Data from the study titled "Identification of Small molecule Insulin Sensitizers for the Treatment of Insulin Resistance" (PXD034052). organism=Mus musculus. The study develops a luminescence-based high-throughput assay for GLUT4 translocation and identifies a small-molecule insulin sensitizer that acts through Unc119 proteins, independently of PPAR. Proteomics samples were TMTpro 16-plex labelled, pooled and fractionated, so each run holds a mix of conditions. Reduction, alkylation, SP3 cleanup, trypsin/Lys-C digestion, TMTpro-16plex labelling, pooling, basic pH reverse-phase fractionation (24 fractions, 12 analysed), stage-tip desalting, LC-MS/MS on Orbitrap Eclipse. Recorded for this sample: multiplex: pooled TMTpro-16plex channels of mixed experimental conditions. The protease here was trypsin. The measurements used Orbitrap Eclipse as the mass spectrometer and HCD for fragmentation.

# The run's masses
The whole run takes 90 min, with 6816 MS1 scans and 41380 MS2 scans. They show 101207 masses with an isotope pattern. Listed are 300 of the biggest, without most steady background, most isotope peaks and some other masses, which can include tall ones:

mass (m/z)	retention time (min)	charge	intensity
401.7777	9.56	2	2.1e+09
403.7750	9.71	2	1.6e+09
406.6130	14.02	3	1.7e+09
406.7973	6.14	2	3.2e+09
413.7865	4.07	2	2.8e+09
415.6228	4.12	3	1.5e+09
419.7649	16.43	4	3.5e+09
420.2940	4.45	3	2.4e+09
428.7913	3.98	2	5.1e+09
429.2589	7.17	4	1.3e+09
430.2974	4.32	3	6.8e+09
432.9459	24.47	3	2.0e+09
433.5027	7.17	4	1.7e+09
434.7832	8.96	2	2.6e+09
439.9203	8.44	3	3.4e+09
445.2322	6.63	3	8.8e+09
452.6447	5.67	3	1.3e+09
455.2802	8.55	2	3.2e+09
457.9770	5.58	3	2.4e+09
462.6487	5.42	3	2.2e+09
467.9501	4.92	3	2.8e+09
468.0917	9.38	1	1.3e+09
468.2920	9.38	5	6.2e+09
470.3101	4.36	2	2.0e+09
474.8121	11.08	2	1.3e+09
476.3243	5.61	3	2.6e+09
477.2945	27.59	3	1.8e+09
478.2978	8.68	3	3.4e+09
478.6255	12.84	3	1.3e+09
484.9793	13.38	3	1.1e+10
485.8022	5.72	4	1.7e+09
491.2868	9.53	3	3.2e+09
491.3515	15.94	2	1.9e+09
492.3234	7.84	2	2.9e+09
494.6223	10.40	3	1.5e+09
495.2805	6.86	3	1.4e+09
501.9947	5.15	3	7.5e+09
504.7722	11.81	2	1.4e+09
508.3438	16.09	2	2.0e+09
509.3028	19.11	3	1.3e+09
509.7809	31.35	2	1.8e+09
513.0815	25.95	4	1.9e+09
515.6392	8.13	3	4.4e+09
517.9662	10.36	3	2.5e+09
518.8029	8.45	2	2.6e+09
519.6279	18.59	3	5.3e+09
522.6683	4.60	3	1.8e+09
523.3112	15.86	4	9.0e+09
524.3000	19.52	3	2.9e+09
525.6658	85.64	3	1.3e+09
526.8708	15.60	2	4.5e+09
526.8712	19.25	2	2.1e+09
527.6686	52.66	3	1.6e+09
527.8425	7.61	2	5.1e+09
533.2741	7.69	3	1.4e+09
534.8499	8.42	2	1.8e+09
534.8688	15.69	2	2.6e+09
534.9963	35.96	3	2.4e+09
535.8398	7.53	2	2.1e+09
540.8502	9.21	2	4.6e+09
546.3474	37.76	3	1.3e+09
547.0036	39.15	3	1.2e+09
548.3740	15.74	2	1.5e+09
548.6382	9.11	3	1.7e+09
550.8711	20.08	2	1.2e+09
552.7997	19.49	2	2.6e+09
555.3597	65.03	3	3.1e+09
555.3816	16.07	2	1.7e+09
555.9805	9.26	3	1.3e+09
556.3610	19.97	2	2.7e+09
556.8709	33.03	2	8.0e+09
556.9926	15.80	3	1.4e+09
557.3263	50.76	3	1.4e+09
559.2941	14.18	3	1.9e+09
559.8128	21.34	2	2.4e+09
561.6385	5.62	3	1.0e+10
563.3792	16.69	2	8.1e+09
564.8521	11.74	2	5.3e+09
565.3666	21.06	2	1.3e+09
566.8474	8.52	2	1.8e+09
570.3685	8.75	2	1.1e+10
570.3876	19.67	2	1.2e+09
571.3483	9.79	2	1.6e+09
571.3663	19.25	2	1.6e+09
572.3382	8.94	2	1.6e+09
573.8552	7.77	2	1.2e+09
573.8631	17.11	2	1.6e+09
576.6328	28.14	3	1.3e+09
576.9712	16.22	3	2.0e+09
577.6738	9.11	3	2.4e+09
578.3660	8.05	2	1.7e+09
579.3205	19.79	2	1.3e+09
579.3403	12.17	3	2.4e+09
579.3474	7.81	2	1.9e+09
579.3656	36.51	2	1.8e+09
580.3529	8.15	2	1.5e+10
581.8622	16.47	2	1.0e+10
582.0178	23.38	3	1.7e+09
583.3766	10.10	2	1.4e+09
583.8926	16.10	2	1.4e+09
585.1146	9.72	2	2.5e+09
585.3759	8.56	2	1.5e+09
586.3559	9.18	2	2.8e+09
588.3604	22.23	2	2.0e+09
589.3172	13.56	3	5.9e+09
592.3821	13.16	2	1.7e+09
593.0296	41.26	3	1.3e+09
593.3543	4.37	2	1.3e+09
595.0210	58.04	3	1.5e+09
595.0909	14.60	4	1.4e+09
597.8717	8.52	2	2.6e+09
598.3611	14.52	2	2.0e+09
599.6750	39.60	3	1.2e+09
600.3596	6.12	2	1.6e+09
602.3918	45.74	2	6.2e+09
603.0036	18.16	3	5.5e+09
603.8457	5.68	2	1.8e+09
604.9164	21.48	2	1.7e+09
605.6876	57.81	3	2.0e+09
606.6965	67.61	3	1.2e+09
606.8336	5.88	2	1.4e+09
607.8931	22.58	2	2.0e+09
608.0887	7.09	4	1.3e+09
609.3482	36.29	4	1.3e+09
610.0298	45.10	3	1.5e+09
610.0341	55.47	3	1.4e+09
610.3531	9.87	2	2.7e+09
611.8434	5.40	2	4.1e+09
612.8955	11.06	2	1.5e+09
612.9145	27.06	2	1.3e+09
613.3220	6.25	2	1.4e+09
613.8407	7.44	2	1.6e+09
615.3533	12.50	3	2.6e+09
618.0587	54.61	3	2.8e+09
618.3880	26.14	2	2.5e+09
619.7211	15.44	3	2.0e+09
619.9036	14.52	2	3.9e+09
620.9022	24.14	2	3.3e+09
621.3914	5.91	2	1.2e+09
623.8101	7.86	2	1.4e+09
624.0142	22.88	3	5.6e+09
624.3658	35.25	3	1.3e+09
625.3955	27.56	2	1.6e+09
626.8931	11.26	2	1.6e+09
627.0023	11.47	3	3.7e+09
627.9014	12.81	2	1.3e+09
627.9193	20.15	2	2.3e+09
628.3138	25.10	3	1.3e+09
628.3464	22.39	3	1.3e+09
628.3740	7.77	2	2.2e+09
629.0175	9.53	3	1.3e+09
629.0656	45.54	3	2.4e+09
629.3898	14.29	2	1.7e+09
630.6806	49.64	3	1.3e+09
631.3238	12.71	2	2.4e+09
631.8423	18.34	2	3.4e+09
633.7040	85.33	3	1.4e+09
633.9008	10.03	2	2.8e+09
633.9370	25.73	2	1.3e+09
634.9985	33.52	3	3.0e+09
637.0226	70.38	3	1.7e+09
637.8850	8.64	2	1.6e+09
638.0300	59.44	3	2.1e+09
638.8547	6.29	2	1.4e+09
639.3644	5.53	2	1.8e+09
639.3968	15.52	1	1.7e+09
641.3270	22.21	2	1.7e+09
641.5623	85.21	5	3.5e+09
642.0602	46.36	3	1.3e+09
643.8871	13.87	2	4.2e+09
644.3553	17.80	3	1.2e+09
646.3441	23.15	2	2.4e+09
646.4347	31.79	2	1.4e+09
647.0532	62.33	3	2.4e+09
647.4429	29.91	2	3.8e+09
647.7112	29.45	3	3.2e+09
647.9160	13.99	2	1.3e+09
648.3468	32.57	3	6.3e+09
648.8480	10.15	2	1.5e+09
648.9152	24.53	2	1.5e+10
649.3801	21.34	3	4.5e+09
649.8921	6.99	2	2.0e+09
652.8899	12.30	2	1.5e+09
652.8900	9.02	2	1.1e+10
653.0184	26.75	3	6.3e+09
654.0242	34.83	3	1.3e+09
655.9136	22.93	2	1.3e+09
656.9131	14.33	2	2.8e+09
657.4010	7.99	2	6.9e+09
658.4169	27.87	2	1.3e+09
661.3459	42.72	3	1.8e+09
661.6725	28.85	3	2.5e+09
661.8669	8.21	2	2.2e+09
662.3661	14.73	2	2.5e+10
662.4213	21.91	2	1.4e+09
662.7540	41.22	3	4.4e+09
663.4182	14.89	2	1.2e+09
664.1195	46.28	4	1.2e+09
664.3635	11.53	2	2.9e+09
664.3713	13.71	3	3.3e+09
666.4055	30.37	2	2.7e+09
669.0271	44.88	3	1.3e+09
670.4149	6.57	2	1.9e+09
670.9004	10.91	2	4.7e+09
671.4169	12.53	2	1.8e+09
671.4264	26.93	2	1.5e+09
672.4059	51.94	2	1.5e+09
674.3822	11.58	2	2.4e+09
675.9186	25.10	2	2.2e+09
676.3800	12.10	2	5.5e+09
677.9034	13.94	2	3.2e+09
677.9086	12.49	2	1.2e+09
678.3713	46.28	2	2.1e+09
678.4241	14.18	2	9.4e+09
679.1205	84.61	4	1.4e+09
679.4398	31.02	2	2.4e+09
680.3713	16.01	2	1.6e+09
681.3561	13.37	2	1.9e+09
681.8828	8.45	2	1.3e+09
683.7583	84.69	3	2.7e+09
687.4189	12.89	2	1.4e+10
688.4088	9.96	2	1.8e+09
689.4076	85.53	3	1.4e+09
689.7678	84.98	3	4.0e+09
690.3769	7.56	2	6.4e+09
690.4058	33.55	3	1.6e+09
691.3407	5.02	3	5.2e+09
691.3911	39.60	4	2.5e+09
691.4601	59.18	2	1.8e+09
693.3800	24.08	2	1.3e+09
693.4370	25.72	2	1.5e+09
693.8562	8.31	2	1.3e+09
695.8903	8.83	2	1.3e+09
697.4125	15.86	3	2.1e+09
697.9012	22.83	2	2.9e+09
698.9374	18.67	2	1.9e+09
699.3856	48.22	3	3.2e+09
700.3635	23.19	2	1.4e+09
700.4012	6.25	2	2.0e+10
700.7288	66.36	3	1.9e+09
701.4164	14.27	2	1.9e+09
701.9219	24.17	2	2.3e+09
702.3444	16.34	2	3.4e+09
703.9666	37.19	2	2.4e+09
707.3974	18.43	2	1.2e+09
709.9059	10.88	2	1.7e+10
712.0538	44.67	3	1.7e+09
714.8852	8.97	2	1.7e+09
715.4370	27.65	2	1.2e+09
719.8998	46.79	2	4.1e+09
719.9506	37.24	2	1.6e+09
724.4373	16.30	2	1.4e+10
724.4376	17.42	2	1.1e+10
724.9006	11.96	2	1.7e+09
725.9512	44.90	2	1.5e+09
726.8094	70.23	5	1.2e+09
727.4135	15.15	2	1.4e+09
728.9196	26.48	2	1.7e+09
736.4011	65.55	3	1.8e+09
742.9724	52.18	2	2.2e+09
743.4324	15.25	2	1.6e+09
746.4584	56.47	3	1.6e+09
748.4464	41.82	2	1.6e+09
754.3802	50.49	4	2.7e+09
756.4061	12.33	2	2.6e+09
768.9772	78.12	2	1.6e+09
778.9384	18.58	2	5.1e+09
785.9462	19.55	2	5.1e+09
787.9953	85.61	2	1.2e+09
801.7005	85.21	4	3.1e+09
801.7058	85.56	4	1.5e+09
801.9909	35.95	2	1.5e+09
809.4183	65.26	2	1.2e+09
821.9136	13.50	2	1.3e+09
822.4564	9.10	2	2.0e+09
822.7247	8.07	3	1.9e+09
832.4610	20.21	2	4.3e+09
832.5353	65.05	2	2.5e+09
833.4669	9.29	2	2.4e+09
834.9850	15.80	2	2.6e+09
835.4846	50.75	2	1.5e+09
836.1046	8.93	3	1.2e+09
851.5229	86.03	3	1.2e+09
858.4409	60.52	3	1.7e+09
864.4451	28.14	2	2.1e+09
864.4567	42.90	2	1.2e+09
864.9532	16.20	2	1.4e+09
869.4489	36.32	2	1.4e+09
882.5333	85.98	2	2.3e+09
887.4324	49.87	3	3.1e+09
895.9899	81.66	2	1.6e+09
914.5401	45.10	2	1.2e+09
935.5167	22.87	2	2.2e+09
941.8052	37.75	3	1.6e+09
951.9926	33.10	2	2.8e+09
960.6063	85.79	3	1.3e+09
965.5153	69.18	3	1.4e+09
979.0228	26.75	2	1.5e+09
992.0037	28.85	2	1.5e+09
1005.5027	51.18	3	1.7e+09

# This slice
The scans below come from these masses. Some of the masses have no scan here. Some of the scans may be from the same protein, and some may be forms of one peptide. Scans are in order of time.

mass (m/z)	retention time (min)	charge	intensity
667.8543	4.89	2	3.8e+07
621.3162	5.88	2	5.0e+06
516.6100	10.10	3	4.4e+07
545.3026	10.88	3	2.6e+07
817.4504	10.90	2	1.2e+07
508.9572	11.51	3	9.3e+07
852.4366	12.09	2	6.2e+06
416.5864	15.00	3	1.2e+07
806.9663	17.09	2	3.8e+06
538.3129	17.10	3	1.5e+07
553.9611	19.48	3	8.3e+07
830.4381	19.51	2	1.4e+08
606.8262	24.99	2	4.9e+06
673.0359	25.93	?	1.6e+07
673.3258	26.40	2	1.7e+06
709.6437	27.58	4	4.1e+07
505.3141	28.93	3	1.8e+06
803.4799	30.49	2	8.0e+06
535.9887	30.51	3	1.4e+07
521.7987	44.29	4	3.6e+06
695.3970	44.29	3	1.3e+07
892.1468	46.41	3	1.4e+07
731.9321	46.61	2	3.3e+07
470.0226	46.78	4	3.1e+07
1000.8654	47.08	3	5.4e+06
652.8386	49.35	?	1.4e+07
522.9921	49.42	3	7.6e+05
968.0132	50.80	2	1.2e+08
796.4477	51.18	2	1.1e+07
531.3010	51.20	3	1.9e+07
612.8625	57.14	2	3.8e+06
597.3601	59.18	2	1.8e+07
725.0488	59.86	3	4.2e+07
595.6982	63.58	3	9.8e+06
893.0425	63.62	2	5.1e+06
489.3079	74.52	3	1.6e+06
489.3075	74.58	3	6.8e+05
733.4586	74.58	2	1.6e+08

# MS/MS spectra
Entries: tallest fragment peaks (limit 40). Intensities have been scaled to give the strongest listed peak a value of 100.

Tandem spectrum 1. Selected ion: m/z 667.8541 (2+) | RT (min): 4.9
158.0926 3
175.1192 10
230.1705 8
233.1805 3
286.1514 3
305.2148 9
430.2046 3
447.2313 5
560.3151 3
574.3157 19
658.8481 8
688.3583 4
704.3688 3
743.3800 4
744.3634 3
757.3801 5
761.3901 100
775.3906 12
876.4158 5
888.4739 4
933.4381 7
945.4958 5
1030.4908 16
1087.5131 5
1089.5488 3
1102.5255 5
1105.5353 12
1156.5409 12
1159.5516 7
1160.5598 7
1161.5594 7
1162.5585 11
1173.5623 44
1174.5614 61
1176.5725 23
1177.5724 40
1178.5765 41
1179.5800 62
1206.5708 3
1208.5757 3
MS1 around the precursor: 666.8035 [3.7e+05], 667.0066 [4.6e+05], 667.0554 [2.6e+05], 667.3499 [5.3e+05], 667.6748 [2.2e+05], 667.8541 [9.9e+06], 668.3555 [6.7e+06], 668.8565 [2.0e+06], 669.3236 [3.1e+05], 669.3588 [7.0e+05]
Assignment: [TMTpro]-PGDGGSLGSGAR
Confidence: 0.99
Peaks accounted for: 158.0926: y1-NH3 | 175.1192: y1 | 286.1514: y3-NH3 | 305.2148: intact tag | 430.2046: y5-NH3 | 447.2313: y5 | 560.3151: y6 | 574.3157: b3 | 658.8481: parent-H2O++ | 688.3583: b5 | 704.3688: y8 | 743.3800: y9-H2O | 744.3634: y9-NH3 | 757.3801: b6-H2O | 761.3901: y9 | 775.3906: b6 | 876.4158: y10 | 888.4739: b7 | 933.4381: y11 | 945.4958: b8 | 1089.5488: b10

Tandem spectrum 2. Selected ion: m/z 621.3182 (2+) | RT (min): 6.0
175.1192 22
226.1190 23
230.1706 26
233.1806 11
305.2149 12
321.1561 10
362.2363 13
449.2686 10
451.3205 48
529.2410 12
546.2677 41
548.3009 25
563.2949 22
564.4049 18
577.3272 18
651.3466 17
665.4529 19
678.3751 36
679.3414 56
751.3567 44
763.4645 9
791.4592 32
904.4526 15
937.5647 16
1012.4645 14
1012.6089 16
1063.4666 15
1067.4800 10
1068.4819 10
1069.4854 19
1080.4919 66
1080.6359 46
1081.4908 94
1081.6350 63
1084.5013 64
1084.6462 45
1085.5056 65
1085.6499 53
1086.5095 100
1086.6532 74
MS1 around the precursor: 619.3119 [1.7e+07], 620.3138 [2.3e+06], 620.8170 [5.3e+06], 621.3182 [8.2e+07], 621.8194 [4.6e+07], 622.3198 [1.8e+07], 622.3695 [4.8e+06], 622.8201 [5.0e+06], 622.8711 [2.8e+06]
Assignment: [TMTpro]-GEGMPQYR
Confidence: 0.99
Peaks accounted for: 175.1192: y1 | 305.2149: intact tag | 321.1561: y2-NH3 | 362.2363: b1 | 546.2677: y4-NH3 | 548.3009: b3 | 563.2949: y4 | 651.3466: a4 | 679.3414: b4 | 751.3567: y6 | 904.4526: b6

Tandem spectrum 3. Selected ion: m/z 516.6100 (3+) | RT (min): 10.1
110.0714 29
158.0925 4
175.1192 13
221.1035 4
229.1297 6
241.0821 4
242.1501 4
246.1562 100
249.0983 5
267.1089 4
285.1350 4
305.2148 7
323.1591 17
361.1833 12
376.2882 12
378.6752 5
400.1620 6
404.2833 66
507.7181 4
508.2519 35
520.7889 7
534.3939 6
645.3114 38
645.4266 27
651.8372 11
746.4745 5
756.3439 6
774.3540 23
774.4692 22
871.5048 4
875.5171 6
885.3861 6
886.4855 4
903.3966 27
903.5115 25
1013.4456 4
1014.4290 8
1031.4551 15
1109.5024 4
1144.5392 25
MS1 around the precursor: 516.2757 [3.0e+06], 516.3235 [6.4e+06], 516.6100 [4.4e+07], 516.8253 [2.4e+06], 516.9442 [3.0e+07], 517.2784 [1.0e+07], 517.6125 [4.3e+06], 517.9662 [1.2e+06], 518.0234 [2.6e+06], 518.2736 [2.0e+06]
Assignment: [TMTpro]-VLQEEHFDAR
Confidence: 0.99
Peaks accounted for: 110.0714: Imm-H | 158.0925: y1-NH3 | 175.1192: y1 | 229.1297: y2-NH3 | 242.1501: int LQ | 246.1562: y2 | 249.0983: int EH-H2O | 267.1089: int EH | 285.1350: int HF | 305.2148: intact tag | 323.1591: y5++ | 361.1833: y3 | 376.2882: a1 | 378.6752: y6-H2O++ | 400.1620: int HFD | 404.2833: b1 | 507.7181: y8-NH3++ | 508.2519: y4 | 520.7889: b6++ | 645.3114: y5 | 645.4266: b3 | 651.8372: b8++ | 746.4745: a4 | 756.3439: y6-H2O | 774.3540: y6 | 774.4692: b4 | 875.5171: a5 | 885.3861: y7-H2O | 886.4855: b5-NH3 | 903.3966: y7 | 903.5115: b5 | 1013.4456: y8-H2O | 1014.4290: y8-NH3 | 1031.4551: y8 | 1144.5392: y9

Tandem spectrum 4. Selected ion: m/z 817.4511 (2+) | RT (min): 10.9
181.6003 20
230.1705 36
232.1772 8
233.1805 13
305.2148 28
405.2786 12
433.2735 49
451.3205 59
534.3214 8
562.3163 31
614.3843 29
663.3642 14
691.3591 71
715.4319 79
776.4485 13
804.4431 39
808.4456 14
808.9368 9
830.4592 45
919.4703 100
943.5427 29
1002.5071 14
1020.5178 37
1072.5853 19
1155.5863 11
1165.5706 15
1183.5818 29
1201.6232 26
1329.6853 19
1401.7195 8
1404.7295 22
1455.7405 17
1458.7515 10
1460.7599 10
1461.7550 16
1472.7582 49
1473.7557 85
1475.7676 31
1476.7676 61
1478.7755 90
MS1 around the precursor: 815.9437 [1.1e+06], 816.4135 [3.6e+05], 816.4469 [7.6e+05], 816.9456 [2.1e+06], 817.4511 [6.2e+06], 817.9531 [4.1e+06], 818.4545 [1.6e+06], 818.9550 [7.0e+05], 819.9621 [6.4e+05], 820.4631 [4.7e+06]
Assignment: [TMTpro]-QEEIDTYK[TMTpro]
Confidence: 0.99
Peaks accounted for: 305.2148: intact tag | 405.2786: a1 | 433.2735: b1 | 451.3205: y1 | 534.3214: a2 | 562.3163: b2 | 614.3843: y2 | 663.3642: a3 | 691.3591: b3 | 715.4319: y3 | 776.4485: a4 | 804.4431: b4 | 808.4456: parent-H2O++ | 808.9368: parent-NH3++ | 830.4592: y4 | 919.4703: b5 | 943.5427: y5 | 1002.5071: b6-H2O | 1020.5178: b6 | 1072.5853: y6 | 1155.5863: a7 | 1165.5706: b7-H2O | 1183.5818: b7 | 1201.6232: y7

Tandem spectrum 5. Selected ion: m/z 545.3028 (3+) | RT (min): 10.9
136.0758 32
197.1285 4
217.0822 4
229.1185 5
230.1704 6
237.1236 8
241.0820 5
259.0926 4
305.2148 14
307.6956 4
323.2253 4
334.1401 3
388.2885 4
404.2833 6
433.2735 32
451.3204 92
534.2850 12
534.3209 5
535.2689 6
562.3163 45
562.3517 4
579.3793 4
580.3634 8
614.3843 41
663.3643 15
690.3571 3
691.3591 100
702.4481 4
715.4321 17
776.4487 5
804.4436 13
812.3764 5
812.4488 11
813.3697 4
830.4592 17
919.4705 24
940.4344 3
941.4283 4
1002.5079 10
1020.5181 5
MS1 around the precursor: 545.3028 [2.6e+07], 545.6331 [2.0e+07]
The same neutral mass as scan 4, in a different charge state and at about the same time. Shared peaks include that scan's b3, b4, b5, b6, y1, y2, y3 and y4.
Assignment: [TMTpro]-QEEIDTYK[TMTpro]
Confidence: 0.99
Peaks accounted for: 136.0758: Imm-Y | 217.0822: int DT | 229.1185: int ID | 241.0820: int EE-H2O | 259.0926: int EE | 305.2148: intact tag | 307.6956: y2++ | 433.2735: b1 | 451.3204: y1 | 534.3209: a2 | 562.3163: b2 | 614.3843: y2 | 663.3643: a3 | 691.3591: b3 | 715.4321: y3 | 776.4487: a4 | 804.4436: b4 | 812.4488: y4-H2O | 830.4592: y4 | 919.4705: b5 | 1002.5079: b6-H2O | 1020.5181: b6

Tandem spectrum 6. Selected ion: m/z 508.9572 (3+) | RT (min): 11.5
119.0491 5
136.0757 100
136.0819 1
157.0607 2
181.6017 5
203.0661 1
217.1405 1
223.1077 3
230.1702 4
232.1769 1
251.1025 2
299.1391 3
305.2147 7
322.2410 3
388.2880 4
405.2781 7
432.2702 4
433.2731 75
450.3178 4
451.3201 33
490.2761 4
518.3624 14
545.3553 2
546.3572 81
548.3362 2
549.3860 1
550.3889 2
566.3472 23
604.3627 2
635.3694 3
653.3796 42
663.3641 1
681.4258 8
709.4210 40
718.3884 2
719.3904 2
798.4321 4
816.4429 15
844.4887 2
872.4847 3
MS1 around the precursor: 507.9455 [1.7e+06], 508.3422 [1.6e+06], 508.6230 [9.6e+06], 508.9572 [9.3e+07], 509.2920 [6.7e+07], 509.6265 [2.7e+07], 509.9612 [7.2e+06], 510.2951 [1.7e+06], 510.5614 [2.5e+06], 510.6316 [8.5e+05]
Assignment: [TMTpro]-QIYYSDK[TMTpro]
Confidence: 0.99
Peaks accounted for: 136.0757: Imm-Y | 203.0661: int SD | 223.1077: int YS-CO | 251.1025: int YS | 305.2147: intact tag | 405.2781: a1 | 433.2731: b1 | 451.3201: y1 | 518.3624: a2 | 546.3572: b2 | 548.3362: y2-H2O | 566.3472: y2 | 635.3694: y3-H2O | 653.3796: y3 | 681.4258: a3 | 709.4210: b3 | 798.4321: y4-H2O | 816.4429: y4 | 844.4887: a4 | 872.4847: b4

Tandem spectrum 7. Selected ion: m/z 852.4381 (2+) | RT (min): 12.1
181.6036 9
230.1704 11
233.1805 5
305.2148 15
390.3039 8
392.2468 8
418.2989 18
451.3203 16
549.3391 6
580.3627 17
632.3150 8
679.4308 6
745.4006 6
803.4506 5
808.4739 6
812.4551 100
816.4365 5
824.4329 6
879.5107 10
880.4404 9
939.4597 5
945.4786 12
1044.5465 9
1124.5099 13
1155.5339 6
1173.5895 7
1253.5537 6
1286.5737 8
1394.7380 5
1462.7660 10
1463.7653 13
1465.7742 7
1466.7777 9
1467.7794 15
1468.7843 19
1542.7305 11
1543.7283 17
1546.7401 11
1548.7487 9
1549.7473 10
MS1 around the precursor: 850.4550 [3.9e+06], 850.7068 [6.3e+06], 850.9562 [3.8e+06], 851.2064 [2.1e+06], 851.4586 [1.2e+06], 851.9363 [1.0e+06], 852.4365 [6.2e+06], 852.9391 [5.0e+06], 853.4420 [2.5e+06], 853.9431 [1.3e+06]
Assignment: [TMTpro]-IMSEDEDEK[TMTpro]
Confidence: 0.99
Peaks accounted for: 305.2148: intact tag | 390.3039: a1 | 418.2989: b1 | 451.3203: y1 | 549.3391: b2 | 580.3627: y2 | 824.4329: y4 | 880.4404: b5 | 939.4597: y5 | 1124.5099: b7 | 1155.5339: y7 | 1253.5537: b8 | 1286.5737: y8

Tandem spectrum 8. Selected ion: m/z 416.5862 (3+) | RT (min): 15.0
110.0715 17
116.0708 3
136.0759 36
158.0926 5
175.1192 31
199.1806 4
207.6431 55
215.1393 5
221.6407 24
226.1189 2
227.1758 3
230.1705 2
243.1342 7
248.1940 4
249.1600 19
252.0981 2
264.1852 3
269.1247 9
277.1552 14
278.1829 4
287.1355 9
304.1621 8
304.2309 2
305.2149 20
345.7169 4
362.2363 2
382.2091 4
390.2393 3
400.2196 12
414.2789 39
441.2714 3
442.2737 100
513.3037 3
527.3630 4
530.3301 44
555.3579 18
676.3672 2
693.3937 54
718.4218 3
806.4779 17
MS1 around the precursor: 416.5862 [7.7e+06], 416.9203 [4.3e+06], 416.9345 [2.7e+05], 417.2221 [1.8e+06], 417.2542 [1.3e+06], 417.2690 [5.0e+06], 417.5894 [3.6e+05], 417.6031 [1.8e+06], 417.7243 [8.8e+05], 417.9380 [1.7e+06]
Assignment: [TMTpro]-HLYILER
Confidence: 0.95
Peaks accounted for: 110.0715: Imm-H | 136.0759: Imm-Y | 158.0926: y1-NH3 | 175.1192: y1 | 199.1806: int IL-CO | 215.1393: int LE-CO | 221.6407: b1++ | 227.1758: int IL | 243.1342: int LE | 249.1600: int LY-CO | 277.1552: int LY | 278.1829: b2++ | 287.1355: y2-NH3 | 304.1621: y2 | 305.2149: intact tag | 390.2393: int LYI | 400.2196: y3-NH3 | 414.2789: a1 | 442.2737: b1 | 513.3037: y4-NH3 | 527.3630: a2 | 530.3301: y4 | 555.3579: b2 | 676.3672: y5-NH3 | 693.3937: y5 | 718.4218: b3 | 806.4779: y6

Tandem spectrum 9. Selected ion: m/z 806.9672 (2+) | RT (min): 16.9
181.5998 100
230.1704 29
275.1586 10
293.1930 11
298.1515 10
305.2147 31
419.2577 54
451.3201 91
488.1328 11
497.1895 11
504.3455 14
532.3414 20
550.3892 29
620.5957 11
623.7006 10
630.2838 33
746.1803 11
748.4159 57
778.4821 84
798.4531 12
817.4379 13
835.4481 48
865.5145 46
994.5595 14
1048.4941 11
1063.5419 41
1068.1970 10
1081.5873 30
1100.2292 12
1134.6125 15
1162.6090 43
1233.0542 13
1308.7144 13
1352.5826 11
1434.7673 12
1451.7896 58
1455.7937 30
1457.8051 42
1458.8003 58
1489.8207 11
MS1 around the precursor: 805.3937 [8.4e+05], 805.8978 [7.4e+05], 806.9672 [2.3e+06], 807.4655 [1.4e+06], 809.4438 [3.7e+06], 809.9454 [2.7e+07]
Assignment: [TMTpro]-NLSESPMVK[TMTpro]
Confidence: 0.99
Peaks accounted for: 305.2147: intact tag | 419.2577: b1 | 451.3201: y1 | 504.3455: a2 | 532.3414: b2 | 550.3892: y2 | 748.4159: b4 | 778.4821: y4 | 798.4531: parent-NH3++ | 817.4379: b5-H2O | 835.4481: b5 | 865.5145: y5 | 994.5595: y6 | 1063.5419: b7 | 1081.5873: y7 | 1134.6125: a8 | 1162.6090: b8

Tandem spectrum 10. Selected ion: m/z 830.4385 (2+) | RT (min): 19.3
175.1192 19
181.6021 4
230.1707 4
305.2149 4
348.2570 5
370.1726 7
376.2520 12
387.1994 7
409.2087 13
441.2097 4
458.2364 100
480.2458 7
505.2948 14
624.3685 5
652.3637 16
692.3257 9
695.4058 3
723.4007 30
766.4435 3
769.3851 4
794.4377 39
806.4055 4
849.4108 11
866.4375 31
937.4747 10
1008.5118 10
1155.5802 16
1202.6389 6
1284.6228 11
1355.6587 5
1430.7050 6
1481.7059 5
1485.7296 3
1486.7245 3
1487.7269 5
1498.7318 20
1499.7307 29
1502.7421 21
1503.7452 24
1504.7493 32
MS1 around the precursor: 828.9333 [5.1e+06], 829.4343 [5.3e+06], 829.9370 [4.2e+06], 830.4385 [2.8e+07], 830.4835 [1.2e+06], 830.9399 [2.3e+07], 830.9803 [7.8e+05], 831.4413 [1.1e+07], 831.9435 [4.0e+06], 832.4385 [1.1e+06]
Assignment: [TMTpro]-AEFAAPPVDAPDR
Confidence: 0.99
Peaks accounted for: 175.1192: y1 | 305.2149: intact tag | 348.2570: a1 | 370.1726: y3-NH3 | 376.2520: b1 | 387.1994: y3 | 409.2087: int PPVD | 441.2097: y4-NH3 | 458.2364: y4 | 480.2458: int PPVDA | 505.2948: b2 | 624.3685: a3 | 652.3637: b3 | 695.4058: a4 | 723.4007: b4 | 766.4435: a5 | 769.3851: y7 | 794.4377: b5 | 849.4108: y8-NH3 | 866.4375: y8 | 937.4747: y9 | 1008.5118: y10 | 1155.5802: y11 | 1202.6389: b9 | 1284.6228: y12

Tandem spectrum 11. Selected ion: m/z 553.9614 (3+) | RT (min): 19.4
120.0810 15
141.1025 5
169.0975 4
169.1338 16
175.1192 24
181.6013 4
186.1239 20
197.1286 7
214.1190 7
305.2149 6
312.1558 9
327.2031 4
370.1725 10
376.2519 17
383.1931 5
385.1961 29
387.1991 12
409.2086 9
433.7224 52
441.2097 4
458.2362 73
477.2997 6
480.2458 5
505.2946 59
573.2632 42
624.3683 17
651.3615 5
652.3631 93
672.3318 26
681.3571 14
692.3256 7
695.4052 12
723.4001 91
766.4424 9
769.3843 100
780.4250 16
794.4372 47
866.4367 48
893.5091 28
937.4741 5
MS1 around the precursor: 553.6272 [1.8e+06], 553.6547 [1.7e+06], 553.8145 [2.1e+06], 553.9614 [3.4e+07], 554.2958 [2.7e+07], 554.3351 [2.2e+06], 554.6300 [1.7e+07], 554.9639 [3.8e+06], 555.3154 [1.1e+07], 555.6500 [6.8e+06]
Same neutral mass as scan 10, in a different charge state and at about the same time. Recurring here: scan 10's b4, b5, y1, y3, y4, y7, y8 and y9.
Assignment: [TMTpro]-AEFAAPPVDAPDR
Confidence: 0.99
Peaks accounted for: 120.0810: Imm-F | 141.1025: int AP-CO | 169.0975: int AP | 169.1338: int PV-CO | 175.1192: y1 | 197.1286: int PV | 305.2149: intact tag | 312.1558: int PVD | 370.1725: y3-NH3 | 376.2519: b1 | 383.1931: int PVDA | 385.1961: y7++ | 387.1991: y3 | 409.2086: int PPVD | 433.7224: y8++ | 441.2097: y4-NH3 | 458.2362: y4 | 477.2997: a2 | 480.2458: int PPVDA | 505.2946: b2 | 573.2632: y5 | 624.3683: a3 | 652.3631: b3 | 672.3318: y6 | 695.4052: a4 | 723.4001: b4 | 766.4424: a5 | 769.3843: y7 | 794.4372: b5 | 866.4367: y8 | 937.4741: y9

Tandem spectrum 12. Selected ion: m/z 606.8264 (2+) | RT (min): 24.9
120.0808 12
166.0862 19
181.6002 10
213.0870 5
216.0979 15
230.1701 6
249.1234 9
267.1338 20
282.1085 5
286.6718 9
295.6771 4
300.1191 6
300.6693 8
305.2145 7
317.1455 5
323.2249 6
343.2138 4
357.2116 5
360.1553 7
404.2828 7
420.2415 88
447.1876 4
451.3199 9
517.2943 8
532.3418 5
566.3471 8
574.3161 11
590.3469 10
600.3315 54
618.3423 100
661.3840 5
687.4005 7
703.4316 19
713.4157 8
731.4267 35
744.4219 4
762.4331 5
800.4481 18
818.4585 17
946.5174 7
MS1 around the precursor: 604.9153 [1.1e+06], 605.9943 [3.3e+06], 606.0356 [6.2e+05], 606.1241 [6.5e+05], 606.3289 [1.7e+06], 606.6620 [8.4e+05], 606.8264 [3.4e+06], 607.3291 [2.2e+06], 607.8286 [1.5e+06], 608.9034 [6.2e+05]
Assignment: [TMTpro]-DPTISQTF
Confidence: 0.99
Peaks accounted for: 120.0808: Imm-F | 166.0862: y1 | 216.0979: int SQ | 249.1234: y2-H2O | 267.1338: y2 | 305.2145: intact tag | 317.1455: int SQT | 420.2415: b1 | 517.2943: b2 | 590.3469: a3 | 600.3315: b3-H2O | 618.3423: b3 | 703.4316: a4 | 713.4157: b4-H2O | 731.4267: b4 | 800.4481: b5-H2O | 818.4585: b5 | 946.5174: b6

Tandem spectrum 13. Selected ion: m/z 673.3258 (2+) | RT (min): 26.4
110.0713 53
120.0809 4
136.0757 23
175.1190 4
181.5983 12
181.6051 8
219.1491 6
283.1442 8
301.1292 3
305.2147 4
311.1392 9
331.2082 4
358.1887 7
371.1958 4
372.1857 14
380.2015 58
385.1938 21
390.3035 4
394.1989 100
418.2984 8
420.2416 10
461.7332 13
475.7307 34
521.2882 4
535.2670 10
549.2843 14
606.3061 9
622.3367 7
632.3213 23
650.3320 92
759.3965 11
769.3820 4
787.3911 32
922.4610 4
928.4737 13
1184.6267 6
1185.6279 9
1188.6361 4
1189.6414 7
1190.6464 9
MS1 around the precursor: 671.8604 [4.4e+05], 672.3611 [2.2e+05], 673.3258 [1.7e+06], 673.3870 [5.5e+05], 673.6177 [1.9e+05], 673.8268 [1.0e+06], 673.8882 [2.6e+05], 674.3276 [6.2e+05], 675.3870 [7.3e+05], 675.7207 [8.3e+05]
Assignment: [TMTpro]-DETHYFVM
Confidence: 0.90
Peaks accounted for: 110.0713: Imm-H | 120.0809: Imm-F | 136.0757: Imm-Y | 283.1442: int YF-CO | 301.1292: int HY | 305.2147: intact tag | 311.1392: int YF | 385.1938: b4-H2O++ | 394.1989: b4++ | 420.2416: b1 | 475.7307: b5++ | 521.2882: a2 | 549.2843: b2 | 622.3367: a3 | 632.3213: b3-H2O | 650.3320: b3 | 759.3965: a4 | 769.3820: b4-H2O | 787.3911: b4

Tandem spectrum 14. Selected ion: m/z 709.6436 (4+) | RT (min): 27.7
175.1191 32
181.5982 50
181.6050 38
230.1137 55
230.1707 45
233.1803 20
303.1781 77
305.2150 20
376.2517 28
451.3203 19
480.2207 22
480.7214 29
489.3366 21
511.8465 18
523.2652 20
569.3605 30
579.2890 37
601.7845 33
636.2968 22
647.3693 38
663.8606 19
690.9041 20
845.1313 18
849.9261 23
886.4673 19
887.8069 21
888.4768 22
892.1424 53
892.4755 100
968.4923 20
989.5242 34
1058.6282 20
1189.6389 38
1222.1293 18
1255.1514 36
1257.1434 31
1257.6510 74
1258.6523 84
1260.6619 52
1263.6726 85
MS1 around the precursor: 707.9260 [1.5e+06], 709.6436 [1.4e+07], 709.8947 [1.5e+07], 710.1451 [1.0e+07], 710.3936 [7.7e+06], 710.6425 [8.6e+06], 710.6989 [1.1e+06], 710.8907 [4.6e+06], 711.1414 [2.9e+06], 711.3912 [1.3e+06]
Assignment: [TMTpro]-AITK[TMTpro]DENEWK[TMTpro]EFEQR
Confidence: 0.99
Peaks accounted for: 175.1191: y1 | 303.1781: y2 | 305.2150: intact tag | 376.2517: b1 | 489.3366: b2 | 511.8465: b4++ | 569.3605: b5++ | 579.2890: y4 | 663.8606: y7++ | 690.9041: b7++ | 845.1313: b13+++ | 849.9261: y10++

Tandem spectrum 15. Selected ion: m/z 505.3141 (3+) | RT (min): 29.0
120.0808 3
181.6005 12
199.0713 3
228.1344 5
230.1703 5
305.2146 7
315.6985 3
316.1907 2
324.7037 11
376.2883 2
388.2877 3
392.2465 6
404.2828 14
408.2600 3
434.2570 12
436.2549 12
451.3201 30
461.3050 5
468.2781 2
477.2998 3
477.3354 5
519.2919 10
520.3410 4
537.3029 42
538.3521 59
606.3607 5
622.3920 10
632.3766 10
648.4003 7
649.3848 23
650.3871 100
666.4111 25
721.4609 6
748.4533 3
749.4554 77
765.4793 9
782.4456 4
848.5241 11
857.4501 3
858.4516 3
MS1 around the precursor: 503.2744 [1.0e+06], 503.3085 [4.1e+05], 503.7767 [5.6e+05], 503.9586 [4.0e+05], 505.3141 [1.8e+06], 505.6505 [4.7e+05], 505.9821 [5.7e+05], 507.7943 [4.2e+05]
Assignment: unidentified

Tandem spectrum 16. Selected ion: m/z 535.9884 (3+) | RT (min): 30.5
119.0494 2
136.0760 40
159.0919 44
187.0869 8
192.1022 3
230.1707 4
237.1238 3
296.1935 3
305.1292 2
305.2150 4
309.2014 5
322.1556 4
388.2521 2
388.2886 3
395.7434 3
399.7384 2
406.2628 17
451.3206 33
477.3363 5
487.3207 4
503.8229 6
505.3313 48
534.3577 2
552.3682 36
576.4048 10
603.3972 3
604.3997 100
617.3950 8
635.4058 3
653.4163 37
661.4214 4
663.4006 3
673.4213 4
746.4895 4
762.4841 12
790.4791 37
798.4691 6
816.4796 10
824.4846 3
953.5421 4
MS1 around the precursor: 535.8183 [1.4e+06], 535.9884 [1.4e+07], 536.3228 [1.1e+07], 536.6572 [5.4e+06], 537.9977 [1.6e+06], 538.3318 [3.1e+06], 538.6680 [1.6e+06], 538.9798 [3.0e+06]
Assignment: [TMTpro]-TVVWYTTK[TMTpro]
Confidence: 0.99
Peaks accounted for: 136.0760: Imm-Y | 159.0919: Imm-W | 305.2150: intact tag | 399.7384: y4-H2O++ | 406.2628: b1 | 451.3206: y1 | 477.3363: a2 | 487.3207: b2-H2O | 505.3313: b2 | 534.3577: y2-H2O | 552.3682: y2 | 576.4048: a3 | 604.3997: b3 | 635.4058: y3-H2O | 653.4163: y3 | 762.4841: a4 | 790.4791: b4 | 798.4691: y4-H2O | 816.4796: y4 | 953.5421: b5

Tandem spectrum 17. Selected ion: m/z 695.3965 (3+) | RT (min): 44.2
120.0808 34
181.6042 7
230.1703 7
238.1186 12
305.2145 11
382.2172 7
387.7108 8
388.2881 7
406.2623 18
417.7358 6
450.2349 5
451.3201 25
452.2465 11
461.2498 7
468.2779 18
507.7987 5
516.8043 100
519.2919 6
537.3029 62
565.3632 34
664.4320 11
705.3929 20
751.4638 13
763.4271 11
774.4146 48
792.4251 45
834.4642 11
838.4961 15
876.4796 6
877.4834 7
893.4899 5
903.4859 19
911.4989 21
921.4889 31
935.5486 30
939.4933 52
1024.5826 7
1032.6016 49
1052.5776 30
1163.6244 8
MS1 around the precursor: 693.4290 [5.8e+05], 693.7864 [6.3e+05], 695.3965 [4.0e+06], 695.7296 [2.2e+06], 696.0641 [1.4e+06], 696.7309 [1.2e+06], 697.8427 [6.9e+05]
Assignment: [TMTpro]-TMPASFLPPSSVNK[TMTpro]
Confidence: 0.99
Peaks accounted for: 120.0808: Imm-F | 305.2145: intact tag | 406.2623: b1 | 451.3201: y1 | 468.2779: y6++ | 507.7987: y7-H2O++ | 516.8043: y7++ | 519.2919: b2-H2O | 537.3029: b2 | 565.3632: y2 | 664.4320: y3 | 705.3929: b4 | 751.4638: y4 | 774.4146: b5-H2O | 792.4251: b5 | 838.4961: y5 | 911.4989: a6 | 921.4889: b6-H2O | 935.5486: y6 | 939.4933: b6 | 1024.5826: a7 | 1032.6016: y7 | 1052.5776: b7

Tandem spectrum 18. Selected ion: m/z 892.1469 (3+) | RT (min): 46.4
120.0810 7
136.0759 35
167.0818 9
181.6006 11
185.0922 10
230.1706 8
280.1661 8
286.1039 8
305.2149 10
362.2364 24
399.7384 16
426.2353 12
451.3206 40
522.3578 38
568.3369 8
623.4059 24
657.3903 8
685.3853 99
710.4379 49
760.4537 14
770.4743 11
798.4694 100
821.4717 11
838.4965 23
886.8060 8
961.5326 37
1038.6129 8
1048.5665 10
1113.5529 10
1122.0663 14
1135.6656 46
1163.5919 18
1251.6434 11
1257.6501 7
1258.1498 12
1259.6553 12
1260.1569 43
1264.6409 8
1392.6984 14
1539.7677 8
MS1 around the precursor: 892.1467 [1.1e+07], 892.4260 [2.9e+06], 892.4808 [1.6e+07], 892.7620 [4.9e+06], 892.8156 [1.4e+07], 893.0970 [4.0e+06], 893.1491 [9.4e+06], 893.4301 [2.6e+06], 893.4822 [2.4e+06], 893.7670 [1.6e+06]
Assignment: [TMTpro]-GPPEIYSDTQFPSLQSTAK[TMTpro]
Confidence: 0.99
Peaks accounted for: 120.0810: Imm-F | 136.0759: Imm-Y | 167.0818: int PS-H2O | 185.0922: int PS | 305.2149: intact tag | 362.2364: b1 | 426.2353: int PSLQ | 451.3206: y1 | 522.3578: y2 | 568.3369: y8++ | 623.4059: y3 | 657.3903: a4 | 685.3853: b4 | 710.4379: y4 | 770.4743: a5 | 798.4694: b5 | 821.4717: y5-NH3 | 838.4965: y5 | 961.5326: b6 | 1038.6129: y7 | 1048.5665: b7 | 1135.6656: y8 | 1163.5919: b8 | 1264.6409: b9 | 1392.6984: b10 | 1539.7677: b11

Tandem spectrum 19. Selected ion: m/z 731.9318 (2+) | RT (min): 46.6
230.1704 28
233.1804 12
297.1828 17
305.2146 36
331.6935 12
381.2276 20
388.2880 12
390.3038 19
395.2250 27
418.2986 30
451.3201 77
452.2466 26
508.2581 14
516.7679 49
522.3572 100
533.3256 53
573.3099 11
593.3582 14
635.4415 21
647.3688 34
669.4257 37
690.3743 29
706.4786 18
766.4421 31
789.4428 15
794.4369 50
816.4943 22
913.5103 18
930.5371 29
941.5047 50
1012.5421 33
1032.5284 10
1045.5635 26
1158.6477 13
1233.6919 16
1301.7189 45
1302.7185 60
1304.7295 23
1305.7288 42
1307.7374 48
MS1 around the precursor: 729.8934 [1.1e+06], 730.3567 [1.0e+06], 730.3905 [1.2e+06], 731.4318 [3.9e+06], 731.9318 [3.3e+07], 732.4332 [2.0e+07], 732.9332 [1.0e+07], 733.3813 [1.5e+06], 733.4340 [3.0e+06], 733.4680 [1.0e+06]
Assignment: [TMTpro]-LDNFFAK[TMTpro]
Confidence: 0.99
Peaks accounted for: 305.2146: intact tag | 390.3038: a1 | 418.2986: b1 | 451.3201: y1 | 522.3572: y2 | 533.3256: b2 | 647.3688: b3 | 669.4257: y3 | 766.4421: a4 | 794.4369: b4 | 816.4943: y4 | 913.5103: y5-NH3 | 930.5371: y5 | 941.5047: b5 | 1012.5421: b6 | 1045.5635: y6

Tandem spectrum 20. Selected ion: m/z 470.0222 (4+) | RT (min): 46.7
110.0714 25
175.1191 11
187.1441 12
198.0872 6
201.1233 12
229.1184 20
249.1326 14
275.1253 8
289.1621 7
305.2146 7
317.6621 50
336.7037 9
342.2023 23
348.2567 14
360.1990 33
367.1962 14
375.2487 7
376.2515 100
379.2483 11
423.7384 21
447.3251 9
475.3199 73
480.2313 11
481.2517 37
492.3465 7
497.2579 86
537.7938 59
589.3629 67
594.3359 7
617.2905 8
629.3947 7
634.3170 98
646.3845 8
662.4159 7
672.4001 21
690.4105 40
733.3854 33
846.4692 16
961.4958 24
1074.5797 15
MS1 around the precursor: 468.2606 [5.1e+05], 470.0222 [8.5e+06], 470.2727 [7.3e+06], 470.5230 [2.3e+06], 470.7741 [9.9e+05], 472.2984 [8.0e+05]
Assignment: [TMTpro]-AVNTILDLVHHANR
Confidence: 0.99
Peaks accounted for: 110.0714: Imm-H | 175.1191: y1 | 201.1233: int LD-CO | 229.1184: int LD | 249.1326: y4++ | 275.1253: int HH | 289.1621: y2 | 305.2146: intact tag | 317.6621: y5++ | 342.2023: int ILD | 348.2567: a1 | 360.1990: y3 | 367.1962: y6++ | 376.2515: b1 | 423.7384: y7++ | 447.3251: a2 | 475.3199: b2 | 480.2313: y4-NH3 | 481.2517: y8++ | 497.2579: y4 | 537.7938: y9++ | 589.3629: b3 | 594.3359: y10++ | 617.2905: y5-NH3 | 634.3170: y5 | 662.4159: a4 | 672.4001: b4-H2O | 690.4105: b4 | 733.3854: y6 | 846.4692: y7 | 961.4958: y8 | 1074.5797: y9

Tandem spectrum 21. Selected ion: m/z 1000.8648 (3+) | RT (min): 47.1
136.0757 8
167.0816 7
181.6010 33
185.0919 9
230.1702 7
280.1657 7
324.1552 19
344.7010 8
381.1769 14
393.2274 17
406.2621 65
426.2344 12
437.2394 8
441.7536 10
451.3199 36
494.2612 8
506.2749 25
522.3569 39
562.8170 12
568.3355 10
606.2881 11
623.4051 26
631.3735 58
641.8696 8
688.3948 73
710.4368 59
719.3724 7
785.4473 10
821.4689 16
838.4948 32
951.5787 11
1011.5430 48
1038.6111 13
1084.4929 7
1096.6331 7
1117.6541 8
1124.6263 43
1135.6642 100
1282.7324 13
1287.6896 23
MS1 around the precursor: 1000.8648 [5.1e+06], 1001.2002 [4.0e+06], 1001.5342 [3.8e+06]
Compared with scan 18, the neutral mass is about 326.15 Da heavier. Shared peaks include scan 18's y1, y2, y3, y4, y5, y7, y8 and y8++. Shifted by that mass: that scan's b1 to 688.3948 (b4 here), b4 to 1011.5430 (b7 here), b5 to 1124.6263 (b8 here), b6 to 1287.6896 (b9 here).
Assignment: [TMTpro]-TPQGPPEIYSDTQFPSLQSTAK[TMTpro]
Confidence: 0.99
Peaks accounted for: 136.0757: Imm-Y | 167.0816: int PS-H2O | 185.0919: int PS | 324.1552: int PPE | 381.1769: int GPPE | 406.2621: b1 | 426.2344: int PSLQ | 437.2394: int PPEI | 451.3199: y1 | 522.3569: y2 | 568.3355: y8++ | 606.2881: int PQGPPE | 623.4051: y3 | 631.3735: b3 | 641.8696: y9++ | 688.3948: b4 | 710.4368: y4 | 785.4473: b5 | 821.4689: y5-NH3 | 838.4948: y5 | 951.5787: y6 | 1011.5430: b7 | 1038.6111: y7 | 1096.6331: a8 | 1117.6541: y8-H2O | 1124.6263: b8 | 1135.6642: y8 | 1282.7324: y9 | 1287.6896: b9

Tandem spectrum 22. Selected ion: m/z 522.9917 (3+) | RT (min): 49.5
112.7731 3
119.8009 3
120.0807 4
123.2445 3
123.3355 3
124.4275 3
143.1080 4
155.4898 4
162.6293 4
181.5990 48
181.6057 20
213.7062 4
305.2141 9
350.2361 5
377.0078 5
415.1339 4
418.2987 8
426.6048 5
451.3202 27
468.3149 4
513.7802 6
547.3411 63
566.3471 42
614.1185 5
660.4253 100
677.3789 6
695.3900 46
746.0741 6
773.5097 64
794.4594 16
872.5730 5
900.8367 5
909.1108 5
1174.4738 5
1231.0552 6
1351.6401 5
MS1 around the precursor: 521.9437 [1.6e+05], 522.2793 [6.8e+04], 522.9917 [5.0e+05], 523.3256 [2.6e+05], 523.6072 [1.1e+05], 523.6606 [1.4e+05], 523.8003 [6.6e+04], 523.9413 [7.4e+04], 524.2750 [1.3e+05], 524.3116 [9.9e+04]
Assignment: [TMTpro]-LEILVEDK[TMTpro]
Confidence: 0.99
Peaks accounted for: 305.2141: intact tag | 418.2987: b1 | 451.3202: y1 | 547.3411: b2 | 566.3471: y2 | 660.4253: b3 | 677.3789: y3-H2O | 695.3900: y3 | 773.5097: b4 | 794.4594: y4 | 872.5730: b5

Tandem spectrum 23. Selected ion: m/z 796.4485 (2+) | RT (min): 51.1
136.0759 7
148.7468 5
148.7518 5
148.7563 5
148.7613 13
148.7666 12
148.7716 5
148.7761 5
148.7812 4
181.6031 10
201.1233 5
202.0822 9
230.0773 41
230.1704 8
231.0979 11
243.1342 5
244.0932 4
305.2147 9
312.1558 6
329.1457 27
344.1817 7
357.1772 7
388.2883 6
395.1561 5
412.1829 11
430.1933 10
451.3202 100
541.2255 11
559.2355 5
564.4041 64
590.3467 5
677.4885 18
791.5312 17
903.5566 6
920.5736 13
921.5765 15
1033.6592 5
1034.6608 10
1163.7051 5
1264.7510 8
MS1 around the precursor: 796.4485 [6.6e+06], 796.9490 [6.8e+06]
Assignment: NDVTELENLIK[TMTpro]
Confidence: 0.99
Peaks accounted for: 201.1233: int VT | 202.0822: a2 | 230.0773: b2 | 231.0979: int TE | 243.1342: int EL | 244.0932: int EN | 305.2147: intact tag | 329.1457: b3 | 344.1817: int TEL | 357.1772: int LEN | 412.1829: b4-H2O | 430.1933: b4 | 451.3202: y1 | 541.2255: b5-H2O | 559.2355: b5 | 564.4041: y2 | 677.4885: y3 | 791.5312: y4 | 920.5736: y5 | 921.5765: y5 isotope | 1033.6592: y6

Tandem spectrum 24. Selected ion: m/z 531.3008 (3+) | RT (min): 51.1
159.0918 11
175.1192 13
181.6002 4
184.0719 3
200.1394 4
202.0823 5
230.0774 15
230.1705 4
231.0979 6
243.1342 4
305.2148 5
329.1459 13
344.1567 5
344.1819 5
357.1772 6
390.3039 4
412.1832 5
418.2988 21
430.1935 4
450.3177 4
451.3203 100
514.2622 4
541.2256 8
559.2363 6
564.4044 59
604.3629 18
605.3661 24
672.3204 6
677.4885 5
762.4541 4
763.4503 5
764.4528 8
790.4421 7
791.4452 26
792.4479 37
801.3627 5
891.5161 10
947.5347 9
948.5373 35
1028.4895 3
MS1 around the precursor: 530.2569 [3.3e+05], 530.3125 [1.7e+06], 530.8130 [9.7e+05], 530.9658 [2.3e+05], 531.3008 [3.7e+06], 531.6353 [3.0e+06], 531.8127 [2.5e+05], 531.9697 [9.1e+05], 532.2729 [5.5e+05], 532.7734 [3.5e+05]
Same neutral mass as scan 23, at another charge and at about the same time. The peaks in common include scan 23's b2, b3, b4, b5, y1, y2 and y3.
Assignment: NDVTELENLIK[TMTpro]
Confidence: 0.99
Peaks accounted for: 202.0823: a2 | 230.0774: b2 | 231.0979: int TE | 243.1342: int EL | 305.2148: intact tag | 329.1459: b3 | 344.1819: int TEL | 357.1772: int LEN | 412.1832: b4-H2O | 430.1935: b4 | 451.3203: y1 | 541.2256: b5-H2O | 559.2363: b5 | 564.4044: y2 | 672.3204: b6 | 677.4885: y3 | 801.3627: b7 | 1028.4895: b9

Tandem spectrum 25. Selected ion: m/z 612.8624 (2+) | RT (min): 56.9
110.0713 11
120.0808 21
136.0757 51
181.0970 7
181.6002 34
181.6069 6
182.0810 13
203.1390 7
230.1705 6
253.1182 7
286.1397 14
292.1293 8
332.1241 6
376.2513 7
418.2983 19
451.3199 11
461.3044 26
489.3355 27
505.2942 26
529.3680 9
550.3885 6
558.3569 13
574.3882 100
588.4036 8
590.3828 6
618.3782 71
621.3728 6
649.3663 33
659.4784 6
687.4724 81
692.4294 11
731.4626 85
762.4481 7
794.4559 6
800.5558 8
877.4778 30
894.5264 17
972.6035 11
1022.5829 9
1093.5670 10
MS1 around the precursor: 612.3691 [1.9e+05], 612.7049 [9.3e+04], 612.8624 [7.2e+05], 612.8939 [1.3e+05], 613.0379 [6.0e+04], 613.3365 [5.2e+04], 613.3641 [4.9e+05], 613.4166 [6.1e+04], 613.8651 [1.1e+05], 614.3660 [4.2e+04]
Assignment: [TMTpro]-GVLILGDAY
Confidence: 0.99
Peaks accounted for: 136.0757: Imm-Y | 182.0810: y1 | 253.1182: y2 | 286.1397: int LGD | 461.3044: b2 | 574.3882: b3 | 659.4784: a4 | 687.4724: b4 | 800.5558: b5 | 972.6035: b7

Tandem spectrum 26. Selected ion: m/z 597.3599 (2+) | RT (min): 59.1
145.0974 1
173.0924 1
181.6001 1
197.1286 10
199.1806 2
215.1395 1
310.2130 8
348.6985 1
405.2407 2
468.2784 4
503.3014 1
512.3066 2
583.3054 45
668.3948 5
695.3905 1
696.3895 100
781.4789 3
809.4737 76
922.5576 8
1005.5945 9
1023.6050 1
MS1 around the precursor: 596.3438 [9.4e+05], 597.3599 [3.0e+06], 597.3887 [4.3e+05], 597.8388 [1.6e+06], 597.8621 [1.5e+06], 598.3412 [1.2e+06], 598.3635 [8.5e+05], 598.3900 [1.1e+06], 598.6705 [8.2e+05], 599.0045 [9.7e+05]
Assignment: [TMTpro]-LYDILGVP
Confidence: 0.98
Peaks accounted for: 197.1286: y2-H2O | 215.1395: y2 | 668.3948: a3 | 696.3895: b3 | 781.4789: a4 | 809.4737: b4 | 922.5576: b5

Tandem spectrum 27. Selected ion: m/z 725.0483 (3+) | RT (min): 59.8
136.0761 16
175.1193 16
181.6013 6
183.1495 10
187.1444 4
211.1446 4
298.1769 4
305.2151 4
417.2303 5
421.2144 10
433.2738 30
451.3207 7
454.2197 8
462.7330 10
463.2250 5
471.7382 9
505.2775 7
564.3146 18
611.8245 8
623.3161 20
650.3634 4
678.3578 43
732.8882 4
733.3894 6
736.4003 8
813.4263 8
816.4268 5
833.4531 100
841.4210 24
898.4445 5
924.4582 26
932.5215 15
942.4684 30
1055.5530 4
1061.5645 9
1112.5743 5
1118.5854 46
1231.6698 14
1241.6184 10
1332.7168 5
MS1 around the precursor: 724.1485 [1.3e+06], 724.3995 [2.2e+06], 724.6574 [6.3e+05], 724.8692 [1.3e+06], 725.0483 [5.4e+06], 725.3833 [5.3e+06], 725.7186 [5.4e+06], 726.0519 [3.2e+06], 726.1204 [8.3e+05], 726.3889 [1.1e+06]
Assignment: [TMTpro]-QMNYTIGEVPISFVDR
Confidence: 0.99
Peaks accounted for: 136.0761: Imm-Y | 175.1193: y1 | 183.1495: int PI-CO | 211.1446: int PI | 298.1769: int PIS | 305.2151: intact tag | 417.2303: y7++ | 433.2738: b1 | 564.3146: b2 | 623.3161: y5 | 650.3634: a3 | 678.3578: b3 | 736.4003: y6 | 813.4263: a4 | 816.4268: y7-NH3 | 833.4531: y7 | 841.4210: b4 | 924.4582: b5-H2O | 932.5215: y8 | 942.4684: b5 | 1055.5530: b6 | 1061.5645: y9 | 1112.5743: b7 | 1118.5854: y10 | 1231.6698: y11 | 1241.6184: b8 | 1332.7168: y12

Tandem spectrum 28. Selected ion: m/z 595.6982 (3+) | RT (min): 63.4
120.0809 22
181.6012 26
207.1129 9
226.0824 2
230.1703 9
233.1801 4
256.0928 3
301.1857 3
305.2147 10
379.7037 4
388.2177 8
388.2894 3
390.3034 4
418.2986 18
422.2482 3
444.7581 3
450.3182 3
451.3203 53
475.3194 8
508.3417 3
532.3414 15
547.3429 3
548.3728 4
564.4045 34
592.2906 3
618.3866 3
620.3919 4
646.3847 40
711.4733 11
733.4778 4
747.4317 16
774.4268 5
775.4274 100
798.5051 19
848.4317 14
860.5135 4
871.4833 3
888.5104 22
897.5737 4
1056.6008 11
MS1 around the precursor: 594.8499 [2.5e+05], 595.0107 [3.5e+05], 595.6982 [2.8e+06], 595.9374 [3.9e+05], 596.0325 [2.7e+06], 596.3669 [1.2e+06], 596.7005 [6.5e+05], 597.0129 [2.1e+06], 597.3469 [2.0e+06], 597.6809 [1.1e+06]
Assignment: [TMTpro]-LGGNEIVSFLK[TMTpro]
Confidence: 0.99
Peaks accounted for: 120.0809: Imm-F | 305.2147: intact tag | 390.3034: a1 | 418.2986: b1 | 451.3203: y1 | 475.3194: b2 | 532.3414: b3 | 564.4045: y2 | 618.3866: a4 | 646.3847: b4 | 711.4733: y3 | 747.4317: a5 | 775.4274: b5 | 798.5051: y4 | 860.5135: a6 | 871.4833: b6-NH3 | 888.5104: b6 | 897.5737: y5 | 1056.6008: b8-H2O

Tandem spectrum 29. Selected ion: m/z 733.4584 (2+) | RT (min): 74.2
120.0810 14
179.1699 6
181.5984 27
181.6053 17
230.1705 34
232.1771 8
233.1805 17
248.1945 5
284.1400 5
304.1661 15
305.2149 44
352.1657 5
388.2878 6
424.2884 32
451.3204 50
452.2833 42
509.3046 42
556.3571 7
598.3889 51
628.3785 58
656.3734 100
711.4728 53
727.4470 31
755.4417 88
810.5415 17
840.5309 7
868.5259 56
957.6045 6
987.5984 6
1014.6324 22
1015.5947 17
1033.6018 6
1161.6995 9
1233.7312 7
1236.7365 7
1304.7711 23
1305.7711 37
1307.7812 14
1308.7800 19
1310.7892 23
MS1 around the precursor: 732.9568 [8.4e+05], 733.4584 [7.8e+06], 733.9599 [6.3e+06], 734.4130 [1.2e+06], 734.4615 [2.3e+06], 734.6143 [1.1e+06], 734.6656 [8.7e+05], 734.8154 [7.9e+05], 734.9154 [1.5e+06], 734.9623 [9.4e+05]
Assignment: [TMTpro]-FGFVLFK[TMTpro]
Confidence: 0.99
Peaks accounted for: 120.0810: Imm-F | 304.1661: int GFV | 305.2149: intact tag | 424.2884: a1 | 451.3204: y1 | 452.2833: b1 | 509.3046: b2 | 598.3889: y2 | 628.3785: a3 | 656.3734: b3 | 711.4728: y3 | 727.4470: a4 | 755.4417: b4 | 810.5415: y4 | 840.5309: a5 | 868.5259: b5 | 957.6045: y5 | 987.5984: a6 | 1014.6324: y6 | 1015.5947: b6

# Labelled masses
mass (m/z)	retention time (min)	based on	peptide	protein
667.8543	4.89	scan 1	[TMTpro]-PGDGGSLGSGAR	Cdv3
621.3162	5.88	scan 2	[TMTpro]-GEGMPQYR	Dnaja2
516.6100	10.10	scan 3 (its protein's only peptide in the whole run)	[TMTpro]-VLQEEHFDAR	Apeh (rests on one peptide)
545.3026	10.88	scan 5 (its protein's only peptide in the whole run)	[TMTpro]-QEEIDTYK[TMTpro]	Erc1 (rests on one peptide)
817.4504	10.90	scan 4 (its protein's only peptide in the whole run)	[TMTpro]-QEEIDTYK[TMTpro]	Erc1 (rests on one peptide)
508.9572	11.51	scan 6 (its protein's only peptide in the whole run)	[TMTpro]-QIYYSDK[TMTpro]	Cks1b (or a close relative) (rests on one peptide)
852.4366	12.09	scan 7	[TMTpro]-IMSEDEDEK[TMTpro]	Sfr1
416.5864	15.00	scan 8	[TMTpro]-HLYILER	Mical1
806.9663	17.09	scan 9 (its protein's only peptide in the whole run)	[TMTpro]-NLSESPMVK[TMTpro]	Park7 (rests on one peptide)
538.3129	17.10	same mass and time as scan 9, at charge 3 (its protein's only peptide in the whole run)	[TMTpro]-NLSESPMVK[TMTpro]	Park7 (rests on one peptide)
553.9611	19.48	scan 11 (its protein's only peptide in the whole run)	[TMTpro]-AEFAAPPVDAPDR	Exosc8 (rests on one peptide)
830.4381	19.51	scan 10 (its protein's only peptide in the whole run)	[TMTpro]-AEFAAPPVDAPDR	Exosc8 (rests on one peptide)
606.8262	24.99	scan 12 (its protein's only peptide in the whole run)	[TMTpro]-DPTISQTF	Gtf3c4 (rests on one peptide)
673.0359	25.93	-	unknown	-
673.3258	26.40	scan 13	[TMTpro]-DETHYFVM	Mical1
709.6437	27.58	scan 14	[TMTpro]-AITK[TMTpro]DENEWK[TMTpro]EFEQR	Cdv3
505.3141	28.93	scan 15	unknown	-
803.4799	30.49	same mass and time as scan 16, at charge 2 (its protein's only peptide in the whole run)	[TMTpro]-TVVWYTTK[TMTpro]	Fuca1 (rests on one peptide)
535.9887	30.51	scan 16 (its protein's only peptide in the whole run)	[TMTpro]-TVVWYTTK[TMTpro]	Fuca1 (rests on one peptide)
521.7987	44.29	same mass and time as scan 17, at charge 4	[TMTpro]-TMPASFLPPSSVNK[TMTpro]	Sqle
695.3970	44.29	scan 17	[TMTpro]-TMPASFLPPSSVNK[TMTpro]	Sqle
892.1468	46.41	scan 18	[TMTpro]-GPPEIYSDTQFPSLQSTAK[TMTpro]	Cdv3
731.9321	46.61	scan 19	[TMTpro]-LDNFFAK[TMTpro]	Cdv3
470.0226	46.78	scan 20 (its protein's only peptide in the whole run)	[TMTpro]-AVNTILDLVHHANR	Cars2 (rests on one peptide)
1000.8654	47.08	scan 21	[TMTpro]-TPQGPPEIYSDTQFPSLQSTAK[TMTpro]	Cdv3
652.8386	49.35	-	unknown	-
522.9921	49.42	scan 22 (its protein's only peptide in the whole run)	[TMTpro]-LEILVEDK[TMTpro]	Med14 (rests on one peptide)
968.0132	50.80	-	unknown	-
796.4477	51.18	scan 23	NDVTELENLIK[TMTpro]	Sfr1
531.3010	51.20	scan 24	NDVTELENLIK[TMTpro]	Sfr1
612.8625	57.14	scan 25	[TMTpro]-GVLILGDAY	Sqle
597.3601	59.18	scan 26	[TMTpro]-LYDILGVP	Dnaja2
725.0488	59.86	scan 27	[TMTpro]-QMNYTIGEVPISFVDR	Dpm1
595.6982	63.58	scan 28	[TMTpro]-LGGNEIVSFLK[TMTpro]	Dpm1
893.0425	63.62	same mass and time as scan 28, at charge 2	[TMTpro]-LGGNEIVSFLK[TMTpro]	Dpm1
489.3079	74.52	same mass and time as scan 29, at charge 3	[TMTpro]-FGFVLFK[TMTpro]	Hnrnpd (or a close relative)
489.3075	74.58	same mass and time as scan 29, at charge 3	[TMTpro]-FGFVLFK[TMTpro]	Hnrnpd (or a close relative)
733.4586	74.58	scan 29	[TMTpro]-FGFVLFK[TMTpro]	Hnrnpd (or a close relative)

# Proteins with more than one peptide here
- Scans 1, 14, 18, 19 and 21: 5 peptides of Protein CDV3 (Cdv3, Q4VAA2). These scans cover residues 9-15, 46-57, 102-116 and 205-226 of its 281 residues.
- Scans 2 and 26: 2 peptides of DnaJ homolog subfamily A member 2 (Dnaja2, Q9QYJ0). These scans cover residues 9-16 and 314-321 of its 412 residues.
- Scans 7, 23 and 24: 2 peptides of Swi5-dependent recombination DNA repair protein 1 homolog (Sfr1, Q8BP27). These scans cover residues 256-266 and 282-290 of its 319 residues.
- Scans 8 and 13: 2 peptides of [F-actin]-monooxygenase MICAL1 (Mical1, Q8VDP3). These scans cover residues 289-296 and 689-695 of its 1048 residues.
- Scans 17 and 25: 2 peptides of Squalene monooxygenase (Sqle, P52019). These scans cover residues 385-398 and 400-408 of its 572 residues.
- Scans 27 and 28: 2 peptides of Dolichol-phosphate mannosyltransferase subunit 1 (Dpm1, O70152). These scans cover residues 219-234 and 241-251 of its 260 residues.